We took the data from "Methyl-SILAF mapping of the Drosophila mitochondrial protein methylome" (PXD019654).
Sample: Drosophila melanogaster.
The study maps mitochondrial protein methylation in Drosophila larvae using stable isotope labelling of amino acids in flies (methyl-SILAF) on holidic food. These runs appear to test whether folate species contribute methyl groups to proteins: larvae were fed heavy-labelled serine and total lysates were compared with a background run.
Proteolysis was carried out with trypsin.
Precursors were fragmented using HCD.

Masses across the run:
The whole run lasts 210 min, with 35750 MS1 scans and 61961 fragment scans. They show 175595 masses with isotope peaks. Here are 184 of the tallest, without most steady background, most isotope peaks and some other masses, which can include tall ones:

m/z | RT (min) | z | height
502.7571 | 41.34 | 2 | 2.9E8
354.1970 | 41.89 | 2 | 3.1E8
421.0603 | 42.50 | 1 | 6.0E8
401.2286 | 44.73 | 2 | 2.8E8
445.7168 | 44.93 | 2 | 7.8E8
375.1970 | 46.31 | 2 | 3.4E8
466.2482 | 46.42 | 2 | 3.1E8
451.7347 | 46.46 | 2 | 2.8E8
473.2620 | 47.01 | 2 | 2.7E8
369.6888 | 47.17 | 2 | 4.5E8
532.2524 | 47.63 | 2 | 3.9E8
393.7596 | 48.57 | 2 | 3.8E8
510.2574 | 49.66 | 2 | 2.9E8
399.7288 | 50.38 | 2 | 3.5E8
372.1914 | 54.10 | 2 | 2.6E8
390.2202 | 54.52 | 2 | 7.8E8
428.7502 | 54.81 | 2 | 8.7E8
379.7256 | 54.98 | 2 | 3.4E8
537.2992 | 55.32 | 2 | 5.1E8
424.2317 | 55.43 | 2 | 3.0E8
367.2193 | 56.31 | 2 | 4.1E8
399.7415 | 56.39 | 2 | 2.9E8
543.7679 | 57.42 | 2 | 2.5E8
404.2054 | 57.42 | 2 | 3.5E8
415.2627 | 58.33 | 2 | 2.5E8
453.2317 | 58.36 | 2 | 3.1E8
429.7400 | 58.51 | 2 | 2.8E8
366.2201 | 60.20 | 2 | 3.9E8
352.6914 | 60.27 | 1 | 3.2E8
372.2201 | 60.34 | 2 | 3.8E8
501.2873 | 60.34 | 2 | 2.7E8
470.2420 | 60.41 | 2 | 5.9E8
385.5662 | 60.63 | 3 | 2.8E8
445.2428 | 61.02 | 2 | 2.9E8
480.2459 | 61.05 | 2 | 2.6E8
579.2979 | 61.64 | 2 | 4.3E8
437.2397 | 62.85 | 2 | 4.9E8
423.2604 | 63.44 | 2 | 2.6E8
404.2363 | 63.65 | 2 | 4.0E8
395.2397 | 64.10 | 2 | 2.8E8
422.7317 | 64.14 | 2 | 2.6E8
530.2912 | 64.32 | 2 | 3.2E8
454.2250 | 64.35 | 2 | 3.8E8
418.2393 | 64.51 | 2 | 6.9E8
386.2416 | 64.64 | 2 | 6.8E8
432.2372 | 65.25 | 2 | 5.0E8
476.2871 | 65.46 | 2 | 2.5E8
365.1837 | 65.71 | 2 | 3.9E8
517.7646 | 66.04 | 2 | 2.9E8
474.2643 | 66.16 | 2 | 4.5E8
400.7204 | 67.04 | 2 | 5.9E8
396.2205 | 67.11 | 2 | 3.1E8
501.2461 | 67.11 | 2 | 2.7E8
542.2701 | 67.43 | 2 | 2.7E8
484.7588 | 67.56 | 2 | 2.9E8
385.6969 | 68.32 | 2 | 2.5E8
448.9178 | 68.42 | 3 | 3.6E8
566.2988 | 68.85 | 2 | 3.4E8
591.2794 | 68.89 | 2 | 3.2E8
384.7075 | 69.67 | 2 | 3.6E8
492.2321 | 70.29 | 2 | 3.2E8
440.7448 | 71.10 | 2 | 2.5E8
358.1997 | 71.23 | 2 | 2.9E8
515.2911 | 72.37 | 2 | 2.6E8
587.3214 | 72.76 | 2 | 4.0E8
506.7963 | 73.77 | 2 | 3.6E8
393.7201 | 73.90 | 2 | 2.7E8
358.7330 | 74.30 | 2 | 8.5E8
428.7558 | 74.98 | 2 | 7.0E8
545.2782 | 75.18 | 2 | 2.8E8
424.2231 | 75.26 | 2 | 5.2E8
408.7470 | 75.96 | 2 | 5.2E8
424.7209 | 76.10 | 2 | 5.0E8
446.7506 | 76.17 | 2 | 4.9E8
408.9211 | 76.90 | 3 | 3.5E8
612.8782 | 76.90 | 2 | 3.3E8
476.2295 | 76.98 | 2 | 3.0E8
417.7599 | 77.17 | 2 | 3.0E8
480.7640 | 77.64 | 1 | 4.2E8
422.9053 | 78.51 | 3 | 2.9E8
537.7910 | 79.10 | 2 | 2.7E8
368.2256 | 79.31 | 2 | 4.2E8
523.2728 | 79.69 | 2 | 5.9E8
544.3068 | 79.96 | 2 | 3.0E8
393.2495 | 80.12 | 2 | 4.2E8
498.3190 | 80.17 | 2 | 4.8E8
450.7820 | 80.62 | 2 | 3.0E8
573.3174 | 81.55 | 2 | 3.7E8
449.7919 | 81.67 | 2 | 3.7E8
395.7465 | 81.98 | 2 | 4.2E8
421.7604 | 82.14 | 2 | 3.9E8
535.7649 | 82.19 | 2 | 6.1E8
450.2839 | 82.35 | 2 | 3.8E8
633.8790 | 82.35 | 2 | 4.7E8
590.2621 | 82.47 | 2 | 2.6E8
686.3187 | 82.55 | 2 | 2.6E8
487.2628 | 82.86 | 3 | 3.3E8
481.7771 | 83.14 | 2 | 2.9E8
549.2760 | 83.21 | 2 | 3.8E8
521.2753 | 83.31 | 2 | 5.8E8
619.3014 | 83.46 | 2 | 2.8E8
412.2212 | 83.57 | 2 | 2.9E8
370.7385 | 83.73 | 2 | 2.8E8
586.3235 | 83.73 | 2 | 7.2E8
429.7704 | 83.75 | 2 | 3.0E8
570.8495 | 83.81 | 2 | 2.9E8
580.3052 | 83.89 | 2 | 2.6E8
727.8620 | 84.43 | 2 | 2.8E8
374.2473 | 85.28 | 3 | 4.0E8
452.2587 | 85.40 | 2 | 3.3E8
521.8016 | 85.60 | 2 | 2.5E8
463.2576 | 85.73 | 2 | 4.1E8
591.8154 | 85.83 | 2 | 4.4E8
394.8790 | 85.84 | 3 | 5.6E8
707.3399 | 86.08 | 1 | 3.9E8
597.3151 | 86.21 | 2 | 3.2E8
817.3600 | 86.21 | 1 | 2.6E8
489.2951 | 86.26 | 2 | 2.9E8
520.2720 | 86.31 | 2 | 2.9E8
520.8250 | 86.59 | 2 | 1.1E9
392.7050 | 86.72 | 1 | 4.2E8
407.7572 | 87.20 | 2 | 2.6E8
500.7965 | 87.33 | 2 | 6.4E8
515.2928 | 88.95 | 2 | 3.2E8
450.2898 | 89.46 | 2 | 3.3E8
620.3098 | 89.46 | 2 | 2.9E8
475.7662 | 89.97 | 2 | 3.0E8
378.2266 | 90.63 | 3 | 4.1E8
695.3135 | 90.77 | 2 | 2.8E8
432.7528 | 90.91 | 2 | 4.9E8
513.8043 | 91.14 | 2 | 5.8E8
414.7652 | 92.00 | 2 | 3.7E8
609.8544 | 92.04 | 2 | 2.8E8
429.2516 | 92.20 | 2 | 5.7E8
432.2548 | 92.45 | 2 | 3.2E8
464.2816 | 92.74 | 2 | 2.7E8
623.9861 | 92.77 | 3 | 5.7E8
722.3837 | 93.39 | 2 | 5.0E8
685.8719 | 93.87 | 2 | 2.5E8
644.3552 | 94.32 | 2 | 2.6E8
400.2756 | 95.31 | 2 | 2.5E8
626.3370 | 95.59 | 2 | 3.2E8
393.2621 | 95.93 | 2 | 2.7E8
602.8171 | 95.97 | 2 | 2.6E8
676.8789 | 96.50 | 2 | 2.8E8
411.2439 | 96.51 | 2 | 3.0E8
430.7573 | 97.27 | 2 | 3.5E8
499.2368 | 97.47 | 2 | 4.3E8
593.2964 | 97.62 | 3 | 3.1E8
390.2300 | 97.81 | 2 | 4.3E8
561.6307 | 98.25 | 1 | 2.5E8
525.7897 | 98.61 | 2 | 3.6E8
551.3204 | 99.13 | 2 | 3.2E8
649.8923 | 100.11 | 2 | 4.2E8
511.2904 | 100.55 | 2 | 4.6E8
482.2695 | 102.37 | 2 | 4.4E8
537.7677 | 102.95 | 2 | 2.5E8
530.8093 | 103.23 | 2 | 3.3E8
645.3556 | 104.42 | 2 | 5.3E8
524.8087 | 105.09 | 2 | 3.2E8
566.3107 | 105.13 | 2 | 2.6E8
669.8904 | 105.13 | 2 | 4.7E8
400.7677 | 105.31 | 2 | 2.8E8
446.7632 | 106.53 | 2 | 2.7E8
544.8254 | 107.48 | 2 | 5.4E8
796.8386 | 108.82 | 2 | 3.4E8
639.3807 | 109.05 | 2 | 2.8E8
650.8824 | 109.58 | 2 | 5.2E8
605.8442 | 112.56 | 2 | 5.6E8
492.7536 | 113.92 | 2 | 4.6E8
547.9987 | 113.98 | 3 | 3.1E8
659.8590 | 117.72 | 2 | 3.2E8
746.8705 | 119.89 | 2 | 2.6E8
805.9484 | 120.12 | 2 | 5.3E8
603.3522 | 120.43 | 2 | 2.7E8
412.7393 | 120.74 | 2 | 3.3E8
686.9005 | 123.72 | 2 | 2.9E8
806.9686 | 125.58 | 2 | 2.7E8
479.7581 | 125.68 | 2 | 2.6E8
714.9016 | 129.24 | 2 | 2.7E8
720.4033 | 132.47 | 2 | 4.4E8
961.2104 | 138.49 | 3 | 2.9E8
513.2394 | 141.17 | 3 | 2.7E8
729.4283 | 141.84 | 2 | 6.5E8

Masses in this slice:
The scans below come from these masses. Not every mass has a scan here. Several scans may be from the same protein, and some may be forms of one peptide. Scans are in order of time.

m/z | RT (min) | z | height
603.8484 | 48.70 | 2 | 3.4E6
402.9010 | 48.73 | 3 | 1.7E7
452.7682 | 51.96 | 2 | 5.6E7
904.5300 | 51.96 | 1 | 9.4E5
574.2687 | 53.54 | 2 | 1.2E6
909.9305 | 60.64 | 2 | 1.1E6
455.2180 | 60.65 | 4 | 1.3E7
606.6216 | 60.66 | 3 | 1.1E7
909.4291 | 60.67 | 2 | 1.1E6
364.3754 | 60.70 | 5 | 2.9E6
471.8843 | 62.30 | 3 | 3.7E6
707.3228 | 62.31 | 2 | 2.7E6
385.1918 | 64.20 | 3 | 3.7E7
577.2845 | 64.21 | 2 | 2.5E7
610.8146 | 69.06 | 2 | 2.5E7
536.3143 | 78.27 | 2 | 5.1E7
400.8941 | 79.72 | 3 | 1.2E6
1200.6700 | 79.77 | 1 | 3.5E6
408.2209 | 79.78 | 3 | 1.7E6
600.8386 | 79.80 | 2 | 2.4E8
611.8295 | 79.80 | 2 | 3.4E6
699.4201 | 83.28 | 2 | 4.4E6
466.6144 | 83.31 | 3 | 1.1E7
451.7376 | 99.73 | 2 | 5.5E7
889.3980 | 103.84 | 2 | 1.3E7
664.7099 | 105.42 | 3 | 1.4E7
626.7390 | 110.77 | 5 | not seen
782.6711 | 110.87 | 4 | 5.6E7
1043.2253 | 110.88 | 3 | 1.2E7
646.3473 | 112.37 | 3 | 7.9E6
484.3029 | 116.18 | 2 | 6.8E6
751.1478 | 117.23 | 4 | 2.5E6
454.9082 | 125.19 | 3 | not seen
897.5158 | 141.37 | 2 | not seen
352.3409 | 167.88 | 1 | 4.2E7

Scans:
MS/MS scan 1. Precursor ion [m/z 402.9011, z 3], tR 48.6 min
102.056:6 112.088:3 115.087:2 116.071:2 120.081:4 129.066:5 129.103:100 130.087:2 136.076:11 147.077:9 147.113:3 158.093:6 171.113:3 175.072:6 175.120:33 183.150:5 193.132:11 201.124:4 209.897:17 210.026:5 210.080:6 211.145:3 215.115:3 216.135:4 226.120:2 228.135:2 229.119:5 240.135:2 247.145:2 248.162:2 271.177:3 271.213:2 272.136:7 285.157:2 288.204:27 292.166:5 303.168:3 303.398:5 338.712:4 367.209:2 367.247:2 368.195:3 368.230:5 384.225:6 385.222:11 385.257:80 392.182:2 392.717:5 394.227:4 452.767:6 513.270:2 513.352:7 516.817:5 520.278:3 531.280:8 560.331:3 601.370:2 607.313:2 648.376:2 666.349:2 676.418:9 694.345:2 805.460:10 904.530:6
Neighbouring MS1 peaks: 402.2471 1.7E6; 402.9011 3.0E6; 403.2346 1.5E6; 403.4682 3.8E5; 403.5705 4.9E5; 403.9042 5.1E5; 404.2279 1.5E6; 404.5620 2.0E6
ID: SSKVEYKPIR 99%
Fragment matches: 102.056 imm E; 112.088 imm R-NH3; 136.076 imm Y; 147.077 a2; 158.093 y1-NH3; 175.072 b2; 175.120 y1; 183.150 internal-PI-CO; 193.132 y3^2; 201.124 internal-VE-CO; 211.145 internal-PI; 216.135 internal-SK; 229.119 internal-VE; 271.177 y2-NH3; 285.157 b3-H2O; 288.204 y2; 292.166 internal-YK; 303.168 b3; 338.712 y5^2; 367.247 y3-H2O; 368.230 y3-NH3; 384.225 b4-H2O; 385.257 y3; 392.182 internal-VEY; 394.227 y6-H2O^2; 452.767 y7^2; 513.270 b5-H2O; 513.352 y4; 516.817 y8^2; 520.278 internal-KVEY; 531.280 b5; 560.331 y9^2; 666.349 a6; 676.418 y5; 694.345 b6; 805.460 y6; 904.530 y7

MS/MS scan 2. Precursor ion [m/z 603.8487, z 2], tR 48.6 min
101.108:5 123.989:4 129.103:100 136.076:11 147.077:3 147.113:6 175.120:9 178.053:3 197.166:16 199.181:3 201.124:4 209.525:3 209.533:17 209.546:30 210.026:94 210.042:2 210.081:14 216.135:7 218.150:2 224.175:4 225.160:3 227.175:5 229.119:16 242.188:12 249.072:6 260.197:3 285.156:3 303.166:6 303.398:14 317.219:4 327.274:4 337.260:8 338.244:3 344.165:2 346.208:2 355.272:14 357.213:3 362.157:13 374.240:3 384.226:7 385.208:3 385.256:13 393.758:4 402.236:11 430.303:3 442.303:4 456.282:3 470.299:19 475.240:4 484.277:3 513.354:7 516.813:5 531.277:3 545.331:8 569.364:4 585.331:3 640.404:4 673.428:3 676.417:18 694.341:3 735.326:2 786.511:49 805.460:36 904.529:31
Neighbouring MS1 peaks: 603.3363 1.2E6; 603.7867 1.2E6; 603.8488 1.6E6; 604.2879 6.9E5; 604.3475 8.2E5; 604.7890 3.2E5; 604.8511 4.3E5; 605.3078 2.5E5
Same neutral mass as scan 1, at another charge and at about the same time. Recurring here: scan 1's b6, y1, y3, y4, y5, y6, y7 and y8^2.
ID: SSKVEYKPIR 99%
Fragment matches: 101.108 imm K; 136.076 imm Y; 147.077 a2; 175.120 y1; 285.156 b3-H2O; 303.166 b3; 357.213 internal-KVE; 374.240 a4; 384.226 b4-H2O; 385.208 b4-NH3; 385.256 y3; 402.236 b4; 513.354 y4; 516.813 y8^2; 531.277 b5; 676.417 y5; 694.341 b6; 805.460 y6; 904.529 y7

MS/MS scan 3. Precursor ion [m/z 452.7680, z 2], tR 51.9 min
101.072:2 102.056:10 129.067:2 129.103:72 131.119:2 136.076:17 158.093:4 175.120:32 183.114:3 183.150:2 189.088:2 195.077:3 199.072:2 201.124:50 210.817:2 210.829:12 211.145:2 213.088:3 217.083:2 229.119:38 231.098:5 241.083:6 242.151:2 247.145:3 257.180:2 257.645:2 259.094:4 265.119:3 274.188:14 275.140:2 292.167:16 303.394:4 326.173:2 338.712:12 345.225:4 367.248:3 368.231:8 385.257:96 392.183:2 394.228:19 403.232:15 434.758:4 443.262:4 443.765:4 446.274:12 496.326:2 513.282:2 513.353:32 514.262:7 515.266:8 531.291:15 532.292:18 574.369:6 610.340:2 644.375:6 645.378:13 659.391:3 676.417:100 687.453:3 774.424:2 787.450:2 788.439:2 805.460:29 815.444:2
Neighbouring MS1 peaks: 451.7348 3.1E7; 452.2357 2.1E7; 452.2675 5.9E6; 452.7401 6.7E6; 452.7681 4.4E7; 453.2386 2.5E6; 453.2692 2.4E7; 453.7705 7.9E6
Against scan 1, the neutral mass is about 302.16 Da lighter. The peaks in common include that scan's y1, y3, y4, y5, y5^2 and y6. Moved by the same mass: that scan's b5 to 229.119 (b2 here), b6 to 392.183 (b3 here).
ID: VEYKPIR 99%
Fragment matches: 102.056 imm E; 136.076 imm Y; 158.093 y1-NH3; 175.120 y1; 183.150 internal-PI-CO; 201.124 a2; 211.145 internal-PI; 229.119 b2; 257.180 y4^2; 292.167 internal-YK; 338.712 y5^2; 367.248 y3-H2O; 368.231 y3-NH3; 385.257 y3; 392.183 b3; 394.228 y6-H2O^2; 403.232 y6^2; 443.765 precursor-H2O^2; 496.326 y4-NH3; 513.353 y4; 659.391 y5-NH3; 676.417 y5; 787.450 y6-H2O; 788.439 y6-NH3; 805.460 y6

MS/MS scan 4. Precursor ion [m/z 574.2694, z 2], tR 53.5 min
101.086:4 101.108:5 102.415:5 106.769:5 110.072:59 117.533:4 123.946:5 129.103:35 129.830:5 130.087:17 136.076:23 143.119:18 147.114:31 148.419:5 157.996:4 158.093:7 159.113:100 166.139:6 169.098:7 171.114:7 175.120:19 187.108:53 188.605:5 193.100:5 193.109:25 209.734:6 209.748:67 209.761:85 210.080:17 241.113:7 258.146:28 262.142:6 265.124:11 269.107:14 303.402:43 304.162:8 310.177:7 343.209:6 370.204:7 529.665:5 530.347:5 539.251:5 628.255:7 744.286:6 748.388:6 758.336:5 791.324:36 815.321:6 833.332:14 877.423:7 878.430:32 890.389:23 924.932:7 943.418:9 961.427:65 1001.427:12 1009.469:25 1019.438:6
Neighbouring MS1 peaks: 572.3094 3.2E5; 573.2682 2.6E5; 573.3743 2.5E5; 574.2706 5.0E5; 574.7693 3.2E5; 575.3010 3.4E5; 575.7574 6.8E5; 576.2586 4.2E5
ID: SVAVYSEQDK with a sodium ion in place of a proton (+21.982 Da); the site is not settled 90%
Fragment matches: 101.108 imm K; 129.103 y1-H2O; 130.087 y1-NH3; 136.076 imm Y; 143.119 internal-VA-CO; 147.114 y1; 159.113 a2; 169.098 b2-H2O; 171.114 internal-VA; 187.108 b2; 258.146 b3; 262.142 y2; 628.255 y5; 758.336 b7; 791.324 y6; 890.389 y7; 943.418 y8-H2O; 961.427 y8; 1001.427 b9

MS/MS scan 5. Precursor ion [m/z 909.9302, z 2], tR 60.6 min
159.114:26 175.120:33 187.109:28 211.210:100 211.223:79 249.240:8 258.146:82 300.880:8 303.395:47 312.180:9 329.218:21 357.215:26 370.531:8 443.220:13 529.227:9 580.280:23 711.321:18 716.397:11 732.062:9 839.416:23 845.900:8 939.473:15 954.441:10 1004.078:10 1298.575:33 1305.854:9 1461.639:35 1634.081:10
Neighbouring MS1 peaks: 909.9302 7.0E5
ID: SVAVYSEQDKMHMHR isolated at M+1 99%
Fragment matches: 159.114 a2; 175.120 y1; 187.109 b2; 258.146 b3; 312.180 y2; 329.218 a4; 357.215 b4; 443.220 y3; 580.280 y4; 711.321 y5; 839.416 y6; 954.441 y7; 1298.575 y10; 1461.639 y11

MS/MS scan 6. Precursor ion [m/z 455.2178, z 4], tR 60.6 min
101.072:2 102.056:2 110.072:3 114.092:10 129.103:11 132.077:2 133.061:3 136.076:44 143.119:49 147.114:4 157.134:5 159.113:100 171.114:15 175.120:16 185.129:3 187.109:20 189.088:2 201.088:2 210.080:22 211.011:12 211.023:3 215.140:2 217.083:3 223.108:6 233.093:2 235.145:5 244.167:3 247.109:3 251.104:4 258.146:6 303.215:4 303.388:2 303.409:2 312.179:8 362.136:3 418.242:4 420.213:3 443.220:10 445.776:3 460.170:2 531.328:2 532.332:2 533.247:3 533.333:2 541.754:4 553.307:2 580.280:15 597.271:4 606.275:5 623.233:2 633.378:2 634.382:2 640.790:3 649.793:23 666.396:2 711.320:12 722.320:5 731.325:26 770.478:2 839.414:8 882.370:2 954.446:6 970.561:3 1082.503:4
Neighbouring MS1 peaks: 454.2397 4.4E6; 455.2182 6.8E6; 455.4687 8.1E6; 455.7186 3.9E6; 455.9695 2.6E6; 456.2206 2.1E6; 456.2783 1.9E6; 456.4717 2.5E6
ID: SVAVYSEQDKMHMHR 99%
Fragment matches: 101.072 imm Q; 102.056 imm E; 110.072 imm H; 136.076 imm Y; 143.119 internal-VA-CO; 159.113 a2; 171.114 internal-VA; 175.120 y1; 187.109 b2; 189.088 internal-SE-CO; 217.083 internal-SE; 223.108 internal-YS-CO; 233.093 internal-YS-H2O; 251.104 internal-YS; 258.146 b3; 312.179 y2; 420.213 y6^2; 443.220 y3; 460.170 internal-SEQD; 533.247 y8-NH3^2; 541.754 y8^2; 580.280 y4; 597.271 y9-H2O^2; 606.275 y9^2; 640.790 y10-H2O^2; 649.793 y10^2; 711.320 y5; 722.320 y11-H2O^2; 731.325 y11^2; 839.414 y6; 954.446 y7; 1082.503 y8

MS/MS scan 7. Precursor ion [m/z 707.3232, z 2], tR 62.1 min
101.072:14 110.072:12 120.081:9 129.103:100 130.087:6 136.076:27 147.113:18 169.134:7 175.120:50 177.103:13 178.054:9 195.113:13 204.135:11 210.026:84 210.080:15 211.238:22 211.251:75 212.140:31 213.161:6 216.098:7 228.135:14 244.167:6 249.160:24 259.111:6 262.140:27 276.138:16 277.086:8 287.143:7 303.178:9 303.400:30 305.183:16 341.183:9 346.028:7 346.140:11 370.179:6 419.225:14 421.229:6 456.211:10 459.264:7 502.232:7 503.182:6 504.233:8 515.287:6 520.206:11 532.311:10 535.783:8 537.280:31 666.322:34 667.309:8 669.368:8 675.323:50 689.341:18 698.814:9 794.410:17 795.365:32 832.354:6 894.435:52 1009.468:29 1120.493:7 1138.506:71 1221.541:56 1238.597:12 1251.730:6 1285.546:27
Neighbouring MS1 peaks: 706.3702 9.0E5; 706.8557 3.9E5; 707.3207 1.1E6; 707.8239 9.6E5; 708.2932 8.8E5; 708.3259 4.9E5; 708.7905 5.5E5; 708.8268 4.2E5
ID: KM(+15.99)EDVEESFQR 99%
Fragment matches: 101.072 imm Q; 120.081 imm F; 175.120 y1; 212.140 b2-CH4SO; 259.111 b2-NH3; 276.138 b2; 303.178 y2; 341.183 b3-CH4SO; 456.211 b4-CH4SO; 503.182 b4-NH3; 520.206 b4; 537.280 y4; 666.322 y5; 675.323 precursor-CH4SO^2; 698.814 precursor-NH3^2; 795.365 y6; 894.435 y7; 1009.468 y8; 1120.493 y9-H2O; 1138.506 y9; 1221.541 y10-CH4SO; 1285.546 y10

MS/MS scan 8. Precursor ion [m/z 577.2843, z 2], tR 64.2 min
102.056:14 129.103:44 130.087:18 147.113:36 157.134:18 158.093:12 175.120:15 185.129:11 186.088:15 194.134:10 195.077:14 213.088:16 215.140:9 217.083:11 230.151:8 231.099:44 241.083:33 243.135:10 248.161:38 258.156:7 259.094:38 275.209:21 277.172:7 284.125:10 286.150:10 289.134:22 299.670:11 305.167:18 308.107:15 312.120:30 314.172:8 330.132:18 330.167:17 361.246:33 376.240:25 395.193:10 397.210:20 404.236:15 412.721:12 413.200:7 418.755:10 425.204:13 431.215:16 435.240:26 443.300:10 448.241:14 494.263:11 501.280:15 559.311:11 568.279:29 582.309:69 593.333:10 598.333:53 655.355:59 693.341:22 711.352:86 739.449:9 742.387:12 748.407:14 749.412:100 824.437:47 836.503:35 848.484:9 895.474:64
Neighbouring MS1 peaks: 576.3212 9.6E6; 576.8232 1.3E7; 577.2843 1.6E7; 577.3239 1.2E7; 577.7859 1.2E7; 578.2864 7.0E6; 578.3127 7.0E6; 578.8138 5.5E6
ID: EEALEFC(+57.02)KK 99%
Fragment matches: 102.056 a1; 129.103 y1-H2O; 130.087 y1-NH3; 147.113 y1; 157.134 internal-AL-CO; 185.129 internal-AL; 215.140 internal-LE-CO; 231.099 a2; 241.083 b2-H2O; 243.135 internal-LE; 259.094 b2; 275.209 y2; 289.134 internal-C(+57.02)K; 308.107 internal-FC(+57.02); 312.120 b3-H2O; 314.172 internal-EAL; 330.132 b3; 412.721 y6^2; 425.204 b4-H2O; 435.240 y3; 448.241 y7^2; 568.279 precursor-H2O^2; 582.309 y4; 693.341 y5-H2O; 711.352 y5; 824.437 y6; 895.474 y7

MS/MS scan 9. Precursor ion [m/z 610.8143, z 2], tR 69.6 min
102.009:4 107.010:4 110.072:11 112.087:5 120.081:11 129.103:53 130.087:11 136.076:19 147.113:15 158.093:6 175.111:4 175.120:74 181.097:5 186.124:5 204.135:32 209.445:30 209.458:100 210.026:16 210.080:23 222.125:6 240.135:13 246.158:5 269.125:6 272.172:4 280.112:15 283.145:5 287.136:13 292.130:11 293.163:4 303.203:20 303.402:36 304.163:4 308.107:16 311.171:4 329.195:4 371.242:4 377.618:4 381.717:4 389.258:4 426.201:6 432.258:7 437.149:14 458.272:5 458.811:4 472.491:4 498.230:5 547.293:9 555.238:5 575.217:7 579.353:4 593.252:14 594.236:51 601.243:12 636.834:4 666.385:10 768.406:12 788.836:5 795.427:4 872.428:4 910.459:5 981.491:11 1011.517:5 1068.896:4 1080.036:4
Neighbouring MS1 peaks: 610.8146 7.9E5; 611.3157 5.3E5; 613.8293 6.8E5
ID: (-17.03)-QKADESYIVGK 99%
Fragment matches: 129.103 y1-H2O; 130.087 y1-NH3; 136.076 imm Y; 147.113 y1; 186.124 y2-H2O; 204.135 y2; 222.125 b2-H2O; 240.135 b2; 293.163 b3-H2O; 303.203 y3; 311.171 b3; 426.201 b4; 555.238 b5; 579.353 y5; 666.385 y6; 795.427 y7; 910.459 y8; 981.491 y9

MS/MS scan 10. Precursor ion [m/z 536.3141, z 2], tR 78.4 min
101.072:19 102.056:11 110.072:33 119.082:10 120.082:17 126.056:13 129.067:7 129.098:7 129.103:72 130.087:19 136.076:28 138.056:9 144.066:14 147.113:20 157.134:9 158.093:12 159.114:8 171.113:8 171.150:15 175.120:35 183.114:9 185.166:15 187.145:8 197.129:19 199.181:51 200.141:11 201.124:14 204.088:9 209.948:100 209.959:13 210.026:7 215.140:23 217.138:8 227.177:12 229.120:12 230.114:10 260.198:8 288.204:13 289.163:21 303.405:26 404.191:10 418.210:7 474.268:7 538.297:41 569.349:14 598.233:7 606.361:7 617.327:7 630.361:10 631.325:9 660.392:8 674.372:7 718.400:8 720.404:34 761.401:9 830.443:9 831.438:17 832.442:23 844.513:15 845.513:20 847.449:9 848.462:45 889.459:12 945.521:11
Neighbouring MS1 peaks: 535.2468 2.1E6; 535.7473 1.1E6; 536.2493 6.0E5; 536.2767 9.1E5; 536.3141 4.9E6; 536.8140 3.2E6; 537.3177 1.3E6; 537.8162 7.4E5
ID: unidentified

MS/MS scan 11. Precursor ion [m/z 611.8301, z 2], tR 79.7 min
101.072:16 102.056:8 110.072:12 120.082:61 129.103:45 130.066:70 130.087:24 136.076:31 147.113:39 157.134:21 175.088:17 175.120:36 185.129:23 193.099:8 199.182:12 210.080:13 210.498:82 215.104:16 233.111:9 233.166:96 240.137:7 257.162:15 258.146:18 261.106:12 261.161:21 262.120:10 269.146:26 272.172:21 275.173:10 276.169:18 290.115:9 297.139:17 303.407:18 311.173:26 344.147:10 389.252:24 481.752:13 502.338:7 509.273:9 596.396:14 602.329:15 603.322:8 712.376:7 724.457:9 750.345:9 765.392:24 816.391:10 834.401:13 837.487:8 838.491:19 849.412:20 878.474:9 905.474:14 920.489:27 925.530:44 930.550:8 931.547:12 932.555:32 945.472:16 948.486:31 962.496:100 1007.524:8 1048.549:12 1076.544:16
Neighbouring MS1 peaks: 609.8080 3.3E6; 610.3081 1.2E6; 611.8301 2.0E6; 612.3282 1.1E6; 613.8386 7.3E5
ID: FIGPSPEVVQK with a sodium ion in place of a proton (+21.982 Da) (unlocalised) 90%
Fragment matches: 101.072 imm Q; 120.082 imm F; 129.103 y1-H2O; 130.087 y1-NH3; 147.113 y1; 233.166 a2; 257.162 y2-H2O; 258.146 y2-NH3; 261.161 b2; 275.173 y2; 481.752 y9^2; 750.345 b7; 849.412 b8; 905.474 y8; 920.489 a9; 945.472 y9-NH3; 948.486 b9; 962.496 y9; 1048.549 a10; 1076.544 b10

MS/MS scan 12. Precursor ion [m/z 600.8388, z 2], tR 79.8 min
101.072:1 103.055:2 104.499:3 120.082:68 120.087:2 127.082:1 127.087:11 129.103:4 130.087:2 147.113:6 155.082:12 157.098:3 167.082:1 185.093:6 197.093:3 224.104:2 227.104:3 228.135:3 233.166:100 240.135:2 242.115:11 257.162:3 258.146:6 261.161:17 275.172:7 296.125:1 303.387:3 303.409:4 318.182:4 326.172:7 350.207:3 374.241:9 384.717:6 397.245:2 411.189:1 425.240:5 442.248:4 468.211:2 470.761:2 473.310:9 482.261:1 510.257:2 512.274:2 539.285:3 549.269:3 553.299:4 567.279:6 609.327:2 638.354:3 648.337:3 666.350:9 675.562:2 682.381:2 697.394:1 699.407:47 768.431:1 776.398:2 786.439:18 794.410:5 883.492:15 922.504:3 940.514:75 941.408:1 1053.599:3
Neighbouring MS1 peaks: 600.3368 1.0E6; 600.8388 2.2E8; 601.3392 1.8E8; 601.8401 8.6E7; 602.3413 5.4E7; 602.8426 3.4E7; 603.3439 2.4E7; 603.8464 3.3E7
Compared with scan 11, this peptide measures about 21.98 Da lighter. Shared peaks include that scan's b2, y1 and y2. Shifted by that mass, divided by the ion's charge: scan 11's y8 to 883.492, y9 to 940.514, y9^2 to 470.761.
ID: FIGPSPEVVQK 99%
Fragment matches: 101.072 imm Q; 120.082 imm F; 127.087 internal-GP-CO; 129.103 y1-H2O; 130.087 y1-NH3; 147.113 y1; 155.082 internal-GP; 157.098 internal-PS-CO; 167.082 internal-PS-H2O; 185.093 internal-PS; 224.104 internal-GPS-H2O; 227.104 internal-PE; 228.135 internal-VQ; 233.166 a2; 242.115 internal-GPS; 257.162 y2-H2O; 258.146 y2-NH3; 261.161 b2; 275.172 y2; 318.182 b3; 326.172 internal-PEV; 350.207 y6^2; 374.241 y3; 384.717 y7-H2O^2; 411.189 internal-PSPE; 425.240 internal-PEVV; 442.248 y8^2; 470.761 y9^2; 473.310 y4; 510.257 internal-PSPEV; 553.299 internal-PEVVQ; 609.327 internal-PSPEVV; 682.381 y6-NH3; 699.407 y6; 768.431 y7-H2O; 786.439 y7; 883.492 y8; 922.504 y9-H2O; 940.514 y9; 1053.599 y10

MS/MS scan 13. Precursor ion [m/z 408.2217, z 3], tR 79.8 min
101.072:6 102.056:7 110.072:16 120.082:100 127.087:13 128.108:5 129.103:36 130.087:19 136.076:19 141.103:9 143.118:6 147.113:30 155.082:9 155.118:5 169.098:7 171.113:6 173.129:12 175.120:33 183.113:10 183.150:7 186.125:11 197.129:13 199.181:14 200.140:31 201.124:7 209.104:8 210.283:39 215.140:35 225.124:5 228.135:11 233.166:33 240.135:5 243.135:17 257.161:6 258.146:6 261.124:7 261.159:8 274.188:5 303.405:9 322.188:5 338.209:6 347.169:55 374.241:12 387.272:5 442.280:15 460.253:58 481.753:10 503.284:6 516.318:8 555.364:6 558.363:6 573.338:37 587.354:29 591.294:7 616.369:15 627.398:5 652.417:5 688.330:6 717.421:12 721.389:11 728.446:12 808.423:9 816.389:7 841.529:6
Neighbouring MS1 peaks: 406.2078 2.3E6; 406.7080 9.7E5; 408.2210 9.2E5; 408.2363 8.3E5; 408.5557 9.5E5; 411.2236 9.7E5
The same neutral mass as scan 11, at another charge and at about the same time. The peaks in common include that scan's b2, y1 and y9^2.
ID: FIGPSPEVVQK, carrying a sodium ion in place of a proton (+21.982 Da) at an undetermined site 75%; or another sequence or form 25%
Fragment matches: 101.072 imm Q; 120.082 imm F; 129.103 y1-H2O; 130.087 y1-NH3; 147.113 y1; 233.166 a2; 257.161 y2-H2O; 258.146 y2-NH3; 261.159 b2; 374.241 y3; 481.753 y9^2; 721.389 y6; 808.423 y7

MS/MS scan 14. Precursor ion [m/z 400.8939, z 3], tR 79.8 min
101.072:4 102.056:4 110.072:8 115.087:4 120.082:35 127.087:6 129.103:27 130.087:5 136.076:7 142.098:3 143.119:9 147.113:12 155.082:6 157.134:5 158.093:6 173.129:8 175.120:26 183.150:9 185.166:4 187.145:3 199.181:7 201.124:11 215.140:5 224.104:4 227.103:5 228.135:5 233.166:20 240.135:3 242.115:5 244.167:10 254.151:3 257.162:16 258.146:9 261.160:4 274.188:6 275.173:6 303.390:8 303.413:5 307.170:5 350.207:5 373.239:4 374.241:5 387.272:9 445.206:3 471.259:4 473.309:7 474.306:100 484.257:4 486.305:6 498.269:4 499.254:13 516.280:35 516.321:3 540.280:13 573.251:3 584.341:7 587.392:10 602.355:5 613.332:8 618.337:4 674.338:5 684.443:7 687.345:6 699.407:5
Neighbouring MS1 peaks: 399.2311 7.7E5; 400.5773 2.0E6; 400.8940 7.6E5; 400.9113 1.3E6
The same neutral mass as scan 12, in a different charge state and at about the same time. Shared peaks include scan 12's b2, y1, y2, y3, y4, y6 and y6^2.
ID: FIGPSPEVVQK 99%
Fragment matches: 101.072 imm Q; 102.056 imm E; 120.082 imm F; 129.103 y1-H2O; 130.087 y1-NH3; 147.113 y1; 224.104 internal-GPS-H2O; 233.166 a2; 242.115 internal-GPS; 257.162 y2-H2O; 258.146 y2-NH3; 261.160 b2; 275.173 y2; 350.207 y6^2; 374.241 y3; 473.309 y4; 484.257 b5-H2O; 584.341 y5-H2O; 602.355 y5; 699.407 y6
Likely interfering peptide: VKSSNPLSIVR (3+), giving 175.120 y1; 274.188 y2; 387.272 y3; 474.306 y4; 516.280 b5; 587.392 y5; 613.332 b6; 684.443 y6

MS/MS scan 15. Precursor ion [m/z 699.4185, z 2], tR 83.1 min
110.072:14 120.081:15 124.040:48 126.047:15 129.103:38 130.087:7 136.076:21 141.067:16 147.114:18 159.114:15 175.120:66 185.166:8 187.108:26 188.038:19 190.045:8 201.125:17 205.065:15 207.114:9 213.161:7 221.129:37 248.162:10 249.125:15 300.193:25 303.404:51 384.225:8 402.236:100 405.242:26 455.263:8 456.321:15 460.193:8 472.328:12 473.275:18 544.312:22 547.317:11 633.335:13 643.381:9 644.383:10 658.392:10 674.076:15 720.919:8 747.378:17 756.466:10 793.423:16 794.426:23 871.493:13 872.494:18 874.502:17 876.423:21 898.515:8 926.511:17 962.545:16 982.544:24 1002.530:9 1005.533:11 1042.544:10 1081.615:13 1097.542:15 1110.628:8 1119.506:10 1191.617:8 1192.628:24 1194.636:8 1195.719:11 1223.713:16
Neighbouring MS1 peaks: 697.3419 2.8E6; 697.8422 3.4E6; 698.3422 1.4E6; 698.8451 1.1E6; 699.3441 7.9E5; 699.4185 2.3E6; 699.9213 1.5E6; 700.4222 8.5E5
ID: SVLVANRGEIAIR 99%
Fragment matches: 159.114 a2; 175.120 y1; 187.108 b2; 300.193 b3; 472.328 y4; 658.392 y6; 898.515 a9; 926.511 b9; 982.544 y9-NH3; 1081.615 y10-NH3; 1110.628 b11; 1195.719 a12; 1223.713 b12

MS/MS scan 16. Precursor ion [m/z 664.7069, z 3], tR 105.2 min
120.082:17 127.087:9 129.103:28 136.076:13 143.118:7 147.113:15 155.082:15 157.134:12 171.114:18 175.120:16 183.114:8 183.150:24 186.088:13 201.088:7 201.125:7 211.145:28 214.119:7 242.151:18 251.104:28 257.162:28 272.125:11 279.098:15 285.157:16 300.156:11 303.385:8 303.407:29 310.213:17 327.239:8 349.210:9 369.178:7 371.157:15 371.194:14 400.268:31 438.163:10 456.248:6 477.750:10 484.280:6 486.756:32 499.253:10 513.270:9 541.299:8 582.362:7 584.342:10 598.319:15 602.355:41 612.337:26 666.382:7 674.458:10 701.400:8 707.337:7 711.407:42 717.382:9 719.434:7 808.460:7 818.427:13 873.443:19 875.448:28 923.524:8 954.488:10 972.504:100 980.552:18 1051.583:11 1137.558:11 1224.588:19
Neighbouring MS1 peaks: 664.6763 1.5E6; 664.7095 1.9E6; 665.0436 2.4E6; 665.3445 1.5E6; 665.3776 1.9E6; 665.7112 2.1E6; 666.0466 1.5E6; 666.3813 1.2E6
ID: VAAIEAGVPIVPGTDGPVTTK 98%
Fragment matches: 129.103 y1-H2O; 143.118 a2; 147.113 y1; 171.114 b2; 242.151 b3; 310.213 internal-VPI; 349.210 y3; 369.178 internal-DGPV; 371.157 internal-PGTD; 371.194 internal-IEAG; 477.750 y10-H2O^2; 484.280 b5; 486.756 y10^2; 584.342 y6-H2O; 602.355 y6; 612.337 b7; 711.407 b8; 717.382 y7; 808.460 b9; 818.427 y8; 875.448 y9; 954.488 y10-H2O; 972.504 y10

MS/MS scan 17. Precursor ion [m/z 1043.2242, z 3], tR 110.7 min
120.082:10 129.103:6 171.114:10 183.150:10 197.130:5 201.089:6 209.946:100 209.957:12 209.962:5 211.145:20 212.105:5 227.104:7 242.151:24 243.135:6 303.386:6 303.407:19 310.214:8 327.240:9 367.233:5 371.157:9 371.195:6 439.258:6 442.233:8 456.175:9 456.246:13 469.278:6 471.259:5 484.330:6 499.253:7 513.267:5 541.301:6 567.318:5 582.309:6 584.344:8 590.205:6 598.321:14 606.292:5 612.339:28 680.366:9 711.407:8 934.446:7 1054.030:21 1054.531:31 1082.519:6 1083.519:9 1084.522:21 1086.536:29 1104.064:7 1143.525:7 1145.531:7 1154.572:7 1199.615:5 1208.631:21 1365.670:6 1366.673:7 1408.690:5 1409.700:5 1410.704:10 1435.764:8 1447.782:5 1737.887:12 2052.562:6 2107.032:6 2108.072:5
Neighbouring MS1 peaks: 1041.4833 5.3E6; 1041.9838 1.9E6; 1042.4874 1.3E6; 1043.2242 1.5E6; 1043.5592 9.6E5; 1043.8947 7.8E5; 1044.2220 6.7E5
ID: VAAIEAGVPIVPGTDGPVTTKEEALEFC(+57.02)KK isolated at M+1 90%
Fragment matches: 120.082 imm F; 129.103 y1-H2O; 171.114 b2; 242.151 b3; 310.214 internal-VPI; 367.233 internal-GVPI; 371.157 internal-PGTD; 371.195 internal-IEAG; 582.309 y4; 584.344 a7; 612.339 b7; 711.407 b8; 1054.030 y19^2; 1054.531 y19^2+i; 1199.615 y22-H2O^2; 1365.670 y11-NH3; 1366.673 y11-NH3+i; 1447.782 b16; 2107.032 y19

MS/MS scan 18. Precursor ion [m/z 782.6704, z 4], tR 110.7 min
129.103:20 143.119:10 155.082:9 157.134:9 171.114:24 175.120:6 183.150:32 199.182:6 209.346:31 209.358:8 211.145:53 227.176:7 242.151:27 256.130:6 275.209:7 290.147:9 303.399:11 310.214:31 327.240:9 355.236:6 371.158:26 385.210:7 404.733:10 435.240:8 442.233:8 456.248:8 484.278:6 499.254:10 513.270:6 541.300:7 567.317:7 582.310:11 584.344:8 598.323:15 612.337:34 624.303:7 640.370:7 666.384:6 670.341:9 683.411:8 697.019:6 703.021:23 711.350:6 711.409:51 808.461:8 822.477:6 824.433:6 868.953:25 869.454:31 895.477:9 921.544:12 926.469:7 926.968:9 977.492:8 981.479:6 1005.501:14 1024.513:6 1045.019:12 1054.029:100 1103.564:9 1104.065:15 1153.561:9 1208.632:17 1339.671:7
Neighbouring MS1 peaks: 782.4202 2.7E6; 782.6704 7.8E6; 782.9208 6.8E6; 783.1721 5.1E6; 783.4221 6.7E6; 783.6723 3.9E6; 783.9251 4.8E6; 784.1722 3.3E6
ID: VAAIEAGVPIVPGTDGPVTTKEEALEFC(+57.02)KK isolated at M+1 99%
Fragment matches: 129.103 y1-H2O; 143.119 a2; 155.082 internal-PG; 171.114 b2; 183.150 internal-PI-CO; 211.145 internal-PI; 242.151 b3; 256.130 internal-PGT; 275.209 y2; 310.214 internal-VPI; 327.240 a4; 355.236 b4; 371.158 internal-PGTD; 385.210 internal-AAIE; 435.240 y3; 484.278 b5; 582.310 y4; 584.344 a7; 612.337 b7; 683.411 a8; 703.021 y19^3; 711.350 y5; 711.409 b8; 808.461 b9; 824.433 y6; 868.953 y15^2; 869.454 y15^2+i; 895.477 y7; 921.544 b10; 926.469 y16^2; 926.968 y16^2+i; 1005.501 y18^2; 1024.513 y8; 1045.019 y19-H2O^2; 1054.029 y19^2; 1103.564 y20^2; 1104.065 y20^2+i; 1153.561 y9

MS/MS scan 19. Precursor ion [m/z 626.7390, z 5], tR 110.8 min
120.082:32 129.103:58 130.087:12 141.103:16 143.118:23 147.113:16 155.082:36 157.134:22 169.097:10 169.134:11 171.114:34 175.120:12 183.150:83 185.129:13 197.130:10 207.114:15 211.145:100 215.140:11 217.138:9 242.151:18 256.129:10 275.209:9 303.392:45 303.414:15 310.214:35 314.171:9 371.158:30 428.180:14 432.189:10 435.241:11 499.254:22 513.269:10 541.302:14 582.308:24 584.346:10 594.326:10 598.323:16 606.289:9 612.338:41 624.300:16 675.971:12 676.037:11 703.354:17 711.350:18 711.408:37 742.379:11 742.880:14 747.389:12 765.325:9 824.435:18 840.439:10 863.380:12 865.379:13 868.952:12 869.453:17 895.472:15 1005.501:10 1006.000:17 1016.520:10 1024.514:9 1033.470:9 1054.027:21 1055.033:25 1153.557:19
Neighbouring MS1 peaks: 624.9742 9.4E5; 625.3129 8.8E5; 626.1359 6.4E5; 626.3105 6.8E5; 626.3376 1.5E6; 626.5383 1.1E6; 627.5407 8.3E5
ID: VAAIEAGVPIVPGTDGPVTTKEEALEFC(+57.02)KK isolated at M+3 99%
Fragment matches: 120.082 imm F; 129.103 y1-H2O; 130.087 y1-NH3; 143.118 a2; 147.113 y1; 171.114 b2; 242.151 b3; 256.129 internal-PGT; 275.209 y2; 310.214 internal-VPI; 314.171 internal-AIE; 371.158 internal-PGTD; 428.180 internal-PGTDG; 435.241 y3; 582.308 y4; 584.346 a7; 594.326 b7-H2O; 612.338 b7; 711.350 y5; 711.408 b8; 742.379 y12^2; 742.880 y12^2+i; 824.435 y6; 840.439 y14^2; 868.952 y15^2; 869.453 y15^2+i; 895.472 y7; 1005.501 y18^2; 1006.000 y18^2+i; 1024.514 y8; 1054.027 y19^2; 1153.557 y9

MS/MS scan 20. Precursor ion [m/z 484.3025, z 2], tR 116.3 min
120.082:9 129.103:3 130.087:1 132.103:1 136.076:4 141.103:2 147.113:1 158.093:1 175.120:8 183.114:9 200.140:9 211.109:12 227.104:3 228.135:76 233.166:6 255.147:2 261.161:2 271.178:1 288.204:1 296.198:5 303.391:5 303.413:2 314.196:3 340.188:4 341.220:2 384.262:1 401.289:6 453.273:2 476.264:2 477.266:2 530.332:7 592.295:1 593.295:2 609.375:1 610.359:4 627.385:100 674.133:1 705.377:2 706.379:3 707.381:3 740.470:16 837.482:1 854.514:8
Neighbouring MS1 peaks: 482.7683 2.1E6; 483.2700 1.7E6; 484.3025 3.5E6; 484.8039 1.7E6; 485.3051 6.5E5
ID: LNIPELIR 99%
Fragment matches: 158.093 y1-NH3; 175.120 y1; 200.140 a2; 211.109 b2-NH3; 227.104 internal-PE; 228.135 b2; 271.178 y2-NH3; 288.204 y2; 314.196 y5^2; 340.188 internal-IPE; 341.220 b3; 384.262 y3-NH3; 401.289 y3; 453.273 internal-IPEL; 530.332 y4; 609.375 y5-H2O; 610.359 y5-NH3; 627.385 y5; 740.470 y6; 837.482 y7-NH3; 854.514 y7

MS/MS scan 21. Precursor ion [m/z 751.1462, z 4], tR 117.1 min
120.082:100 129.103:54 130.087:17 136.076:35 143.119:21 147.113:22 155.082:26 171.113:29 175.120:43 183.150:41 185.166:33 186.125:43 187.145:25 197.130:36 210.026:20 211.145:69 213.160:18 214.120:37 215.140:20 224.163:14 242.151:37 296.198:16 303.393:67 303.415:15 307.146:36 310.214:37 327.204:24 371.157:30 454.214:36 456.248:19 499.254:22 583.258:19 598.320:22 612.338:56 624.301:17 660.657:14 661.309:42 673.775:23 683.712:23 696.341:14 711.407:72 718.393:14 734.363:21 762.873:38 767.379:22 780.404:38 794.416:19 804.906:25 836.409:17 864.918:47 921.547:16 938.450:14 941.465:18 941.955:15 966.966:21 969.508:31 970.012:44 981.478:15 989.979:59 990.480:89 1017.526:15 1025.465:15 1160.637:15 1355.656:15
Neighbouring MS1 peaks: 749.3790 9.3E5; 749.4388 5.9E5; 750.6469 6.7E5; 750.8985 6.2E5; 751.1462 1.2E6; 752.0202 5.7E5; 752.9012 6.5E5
ID: VAAIEAGVPIVPGTDGPVTTKEEALEFC(+57.02)K isolated at M+3 99%
Fragment matches: 120.082 imm F; 129.103 y1-H2O; 130.087 y1-NH3; 143.119 a2; 147.113 y1; 171.113 b2; 242.151 b3; 307.146 y2; 310.214 internal-VPI; 371.157 internal-PGTD; 454.214 y3; 583.258 y4; 612.338 b7; 696.341 y5; 711.407 b8; 767.379 y6; 804.906 y14^2; 921.547 b10; 989.979 y18^2; 990.480 y18^2+i; 1025.465 y8; 1355.656 y11

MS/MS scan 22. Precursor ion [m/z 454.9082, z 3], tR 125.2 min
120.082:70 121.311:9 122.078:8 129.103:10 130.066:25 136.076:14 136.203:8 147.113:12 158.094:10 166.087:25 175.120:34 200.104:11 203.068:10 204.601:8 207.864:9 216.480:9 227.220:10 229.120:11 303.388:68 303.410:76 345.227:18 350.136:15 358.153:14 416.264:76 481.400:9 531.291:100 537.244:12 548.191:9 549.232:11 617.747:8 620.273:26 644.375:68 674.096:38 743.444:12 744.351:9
ID: SDFAQAVIDAGLR 99%
Fragment matches: 120.082 imm F; 158.094 y1-NH3; 175.120 y1; 200.104 internal-AQ; 203.068 b2; 229.120 internal-ID; 345.227 y3; 350.136 b3; 416.264 y4; 531.291 y5; 549.232 b5; 620.273 b6; 644.375 y6; 743.444 y7

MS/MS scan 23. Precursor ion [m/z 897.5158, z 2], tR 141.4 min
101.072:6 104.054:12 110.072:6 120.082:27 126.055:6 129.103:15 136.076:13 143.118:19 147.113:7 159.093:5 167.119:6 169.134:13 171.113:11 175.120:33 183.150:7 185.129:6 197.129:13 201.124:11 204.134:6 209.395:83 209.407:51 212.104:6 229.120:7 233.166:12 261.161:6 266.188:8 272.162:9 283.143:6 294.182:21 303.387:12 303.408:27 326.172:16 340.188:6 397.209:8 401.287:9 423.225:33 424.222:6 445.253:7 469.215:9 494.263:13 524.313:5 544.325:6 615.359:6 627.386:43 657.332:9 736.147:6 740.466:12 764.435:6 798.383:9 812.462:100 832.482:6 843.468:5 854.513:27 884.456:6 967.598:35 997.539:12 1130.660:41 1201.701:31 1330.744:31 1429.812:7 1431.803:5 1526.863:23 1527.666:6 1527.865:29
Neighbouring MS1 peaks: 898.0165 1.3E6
Against scan 20, this peptide measures about 826.43 Da heavier. The peaks in common include that scan's y1, y3, y5, y6 and y7.
ID: GLPPVEAYLNIPELIR 99%
Fragment matches: 136.076 imm Y; 143.118 a2; 169.134 internal-PV-CO; 171.113 b2; 175.120 y1; 197.129 internal-PV; 201.124 internal-VE-CO; 229.120 internal-VE; 294.182 internal-PPV; 326.172 internal-PVE; 340.188 internal-IPE; 397.209 internal-PVEA; 401.287 y3; 423.225 internal-PPVE; 494.263 internal-PPVEA; 627.386 y5; 740.466 y6; 812.462 y14^2; 854.513 y7; 967.598 y8; 1130.660 y9; 1201.701 y10; 1330.744 y11; 1429.812 y12; 1526.863 y13; 1527.865 y13+i

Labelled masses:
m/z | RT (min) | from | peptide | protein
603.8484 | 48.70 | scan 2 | SSKVEYKPIR | Pcb
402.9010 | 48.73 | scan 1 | SSKVEYKPIR | Pcb
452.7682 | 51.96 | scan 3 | VEYKPIR | Pcb
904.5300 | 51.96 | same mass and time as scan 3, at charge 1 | VEYKPIR | Pcb
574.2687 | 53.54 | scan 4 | SVAVYSEQDK and a sodium ion in place of a proton (+21.982 Da), position not fixed by the fragments | Pcb
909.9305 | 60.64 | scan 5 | SVAVYSEQDKMHMHR isolated at M+1 | Pcb
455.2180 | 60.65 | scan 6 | SVAVYSEQDKMHMHR | Pcb
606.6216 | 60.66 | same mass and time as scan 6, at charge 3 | SVAVYSEQDKMHMHR | Pcb
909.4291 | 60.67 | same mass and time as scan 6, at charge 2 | SVAVYSEQDKMHMHR | Pcb
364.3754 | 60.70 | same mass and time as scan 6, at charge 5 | SVAVYSEQDKMHMHR | Pcb
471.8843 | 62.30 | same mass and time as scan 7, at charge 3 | KM(+15.99)EDVEESFQR | Pcb
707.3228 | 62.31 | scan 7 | KM(+15.99)EDVEESFQR | Pcb
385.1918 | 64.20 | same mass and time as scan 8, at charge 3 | EEALEFC(+57.02)KK | Pcb
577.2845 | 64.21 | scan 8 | EEALEFC(+57.02)KK | Pcb
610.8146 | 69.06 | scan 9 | (-17.03)-QKADESYIVGK | Pcb
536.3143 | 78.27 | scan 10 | unlabelled | -
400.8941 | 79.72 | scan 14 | FIGPSPEVVQK | Pcb
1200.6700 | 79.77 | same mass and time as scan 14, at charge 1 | FIGPSPEVVQK | Pcb
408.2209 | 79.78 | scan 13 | FIGPSPEVVQK plus a sodium ion in place of a proton (+21.982 Da), site not determined (uncertain) | Pcb, if the peptide is right
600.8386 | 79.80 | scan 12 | FIGPSPEVVQK | Pcb
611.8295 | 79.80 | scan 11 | FIGPSPEVVQK plus a sodium ion in place of a proton (+21.982 Da), site not determined | Pcb
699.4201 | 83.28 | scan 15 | SVLVANRGEIAIR | Pcb
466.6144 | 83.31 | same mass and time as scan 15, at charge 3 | SVLVANRGEIAIR | Pcb
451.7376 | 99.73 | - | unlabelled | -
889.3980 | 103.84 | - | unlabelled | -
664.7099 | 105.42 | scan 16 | VAAIEAGVPIVPGTDGPVTTK | Pcb
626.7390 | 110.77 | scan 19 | VAAIEAGVPIVPGTDGPVTTKEEALEFC(+57.02)KK isolated at M+3 | Pcb
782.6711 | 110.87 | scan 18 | VAAIEAGVPIVPGTDGPVTTKEEALEFC(+57.02)KK isolated at M+1 | Pcb
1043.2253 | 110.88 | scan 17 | VAAIEAGVPIVPGTDGPVTTKEEALEFC(+57.02)KK isolated at M+1 | Pcb
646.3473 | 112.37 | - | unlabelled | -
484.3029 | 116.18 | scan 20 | LNIPELIR | Pcb
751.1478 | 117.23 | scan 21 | VAAIEAGVPIVPGTDGPVTTKEEALEFC(+57.02)K isolated at M+3 | Pcb
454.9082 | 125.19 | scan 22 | SDFAQAVIDAGLR | Pcb
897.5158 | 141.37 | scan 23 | GLPPVEAYLNIPELIR | Pcb
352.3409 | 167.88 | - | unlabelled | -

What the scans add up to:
- Scans 1, 2, 3, 4, 5, 6, 7, 8, 9, 11, 12, 14, 15, 16, 17, 18, 19, 20, 21, 22 and 23: 15 peptides of Pyruvate carboxylase (Pcb, Q0E9E2). These scans cover residues 31-53, 65-106, 127-150, 159-188 and 211-221 of its 1197 residues. Scan 13 may belong here too.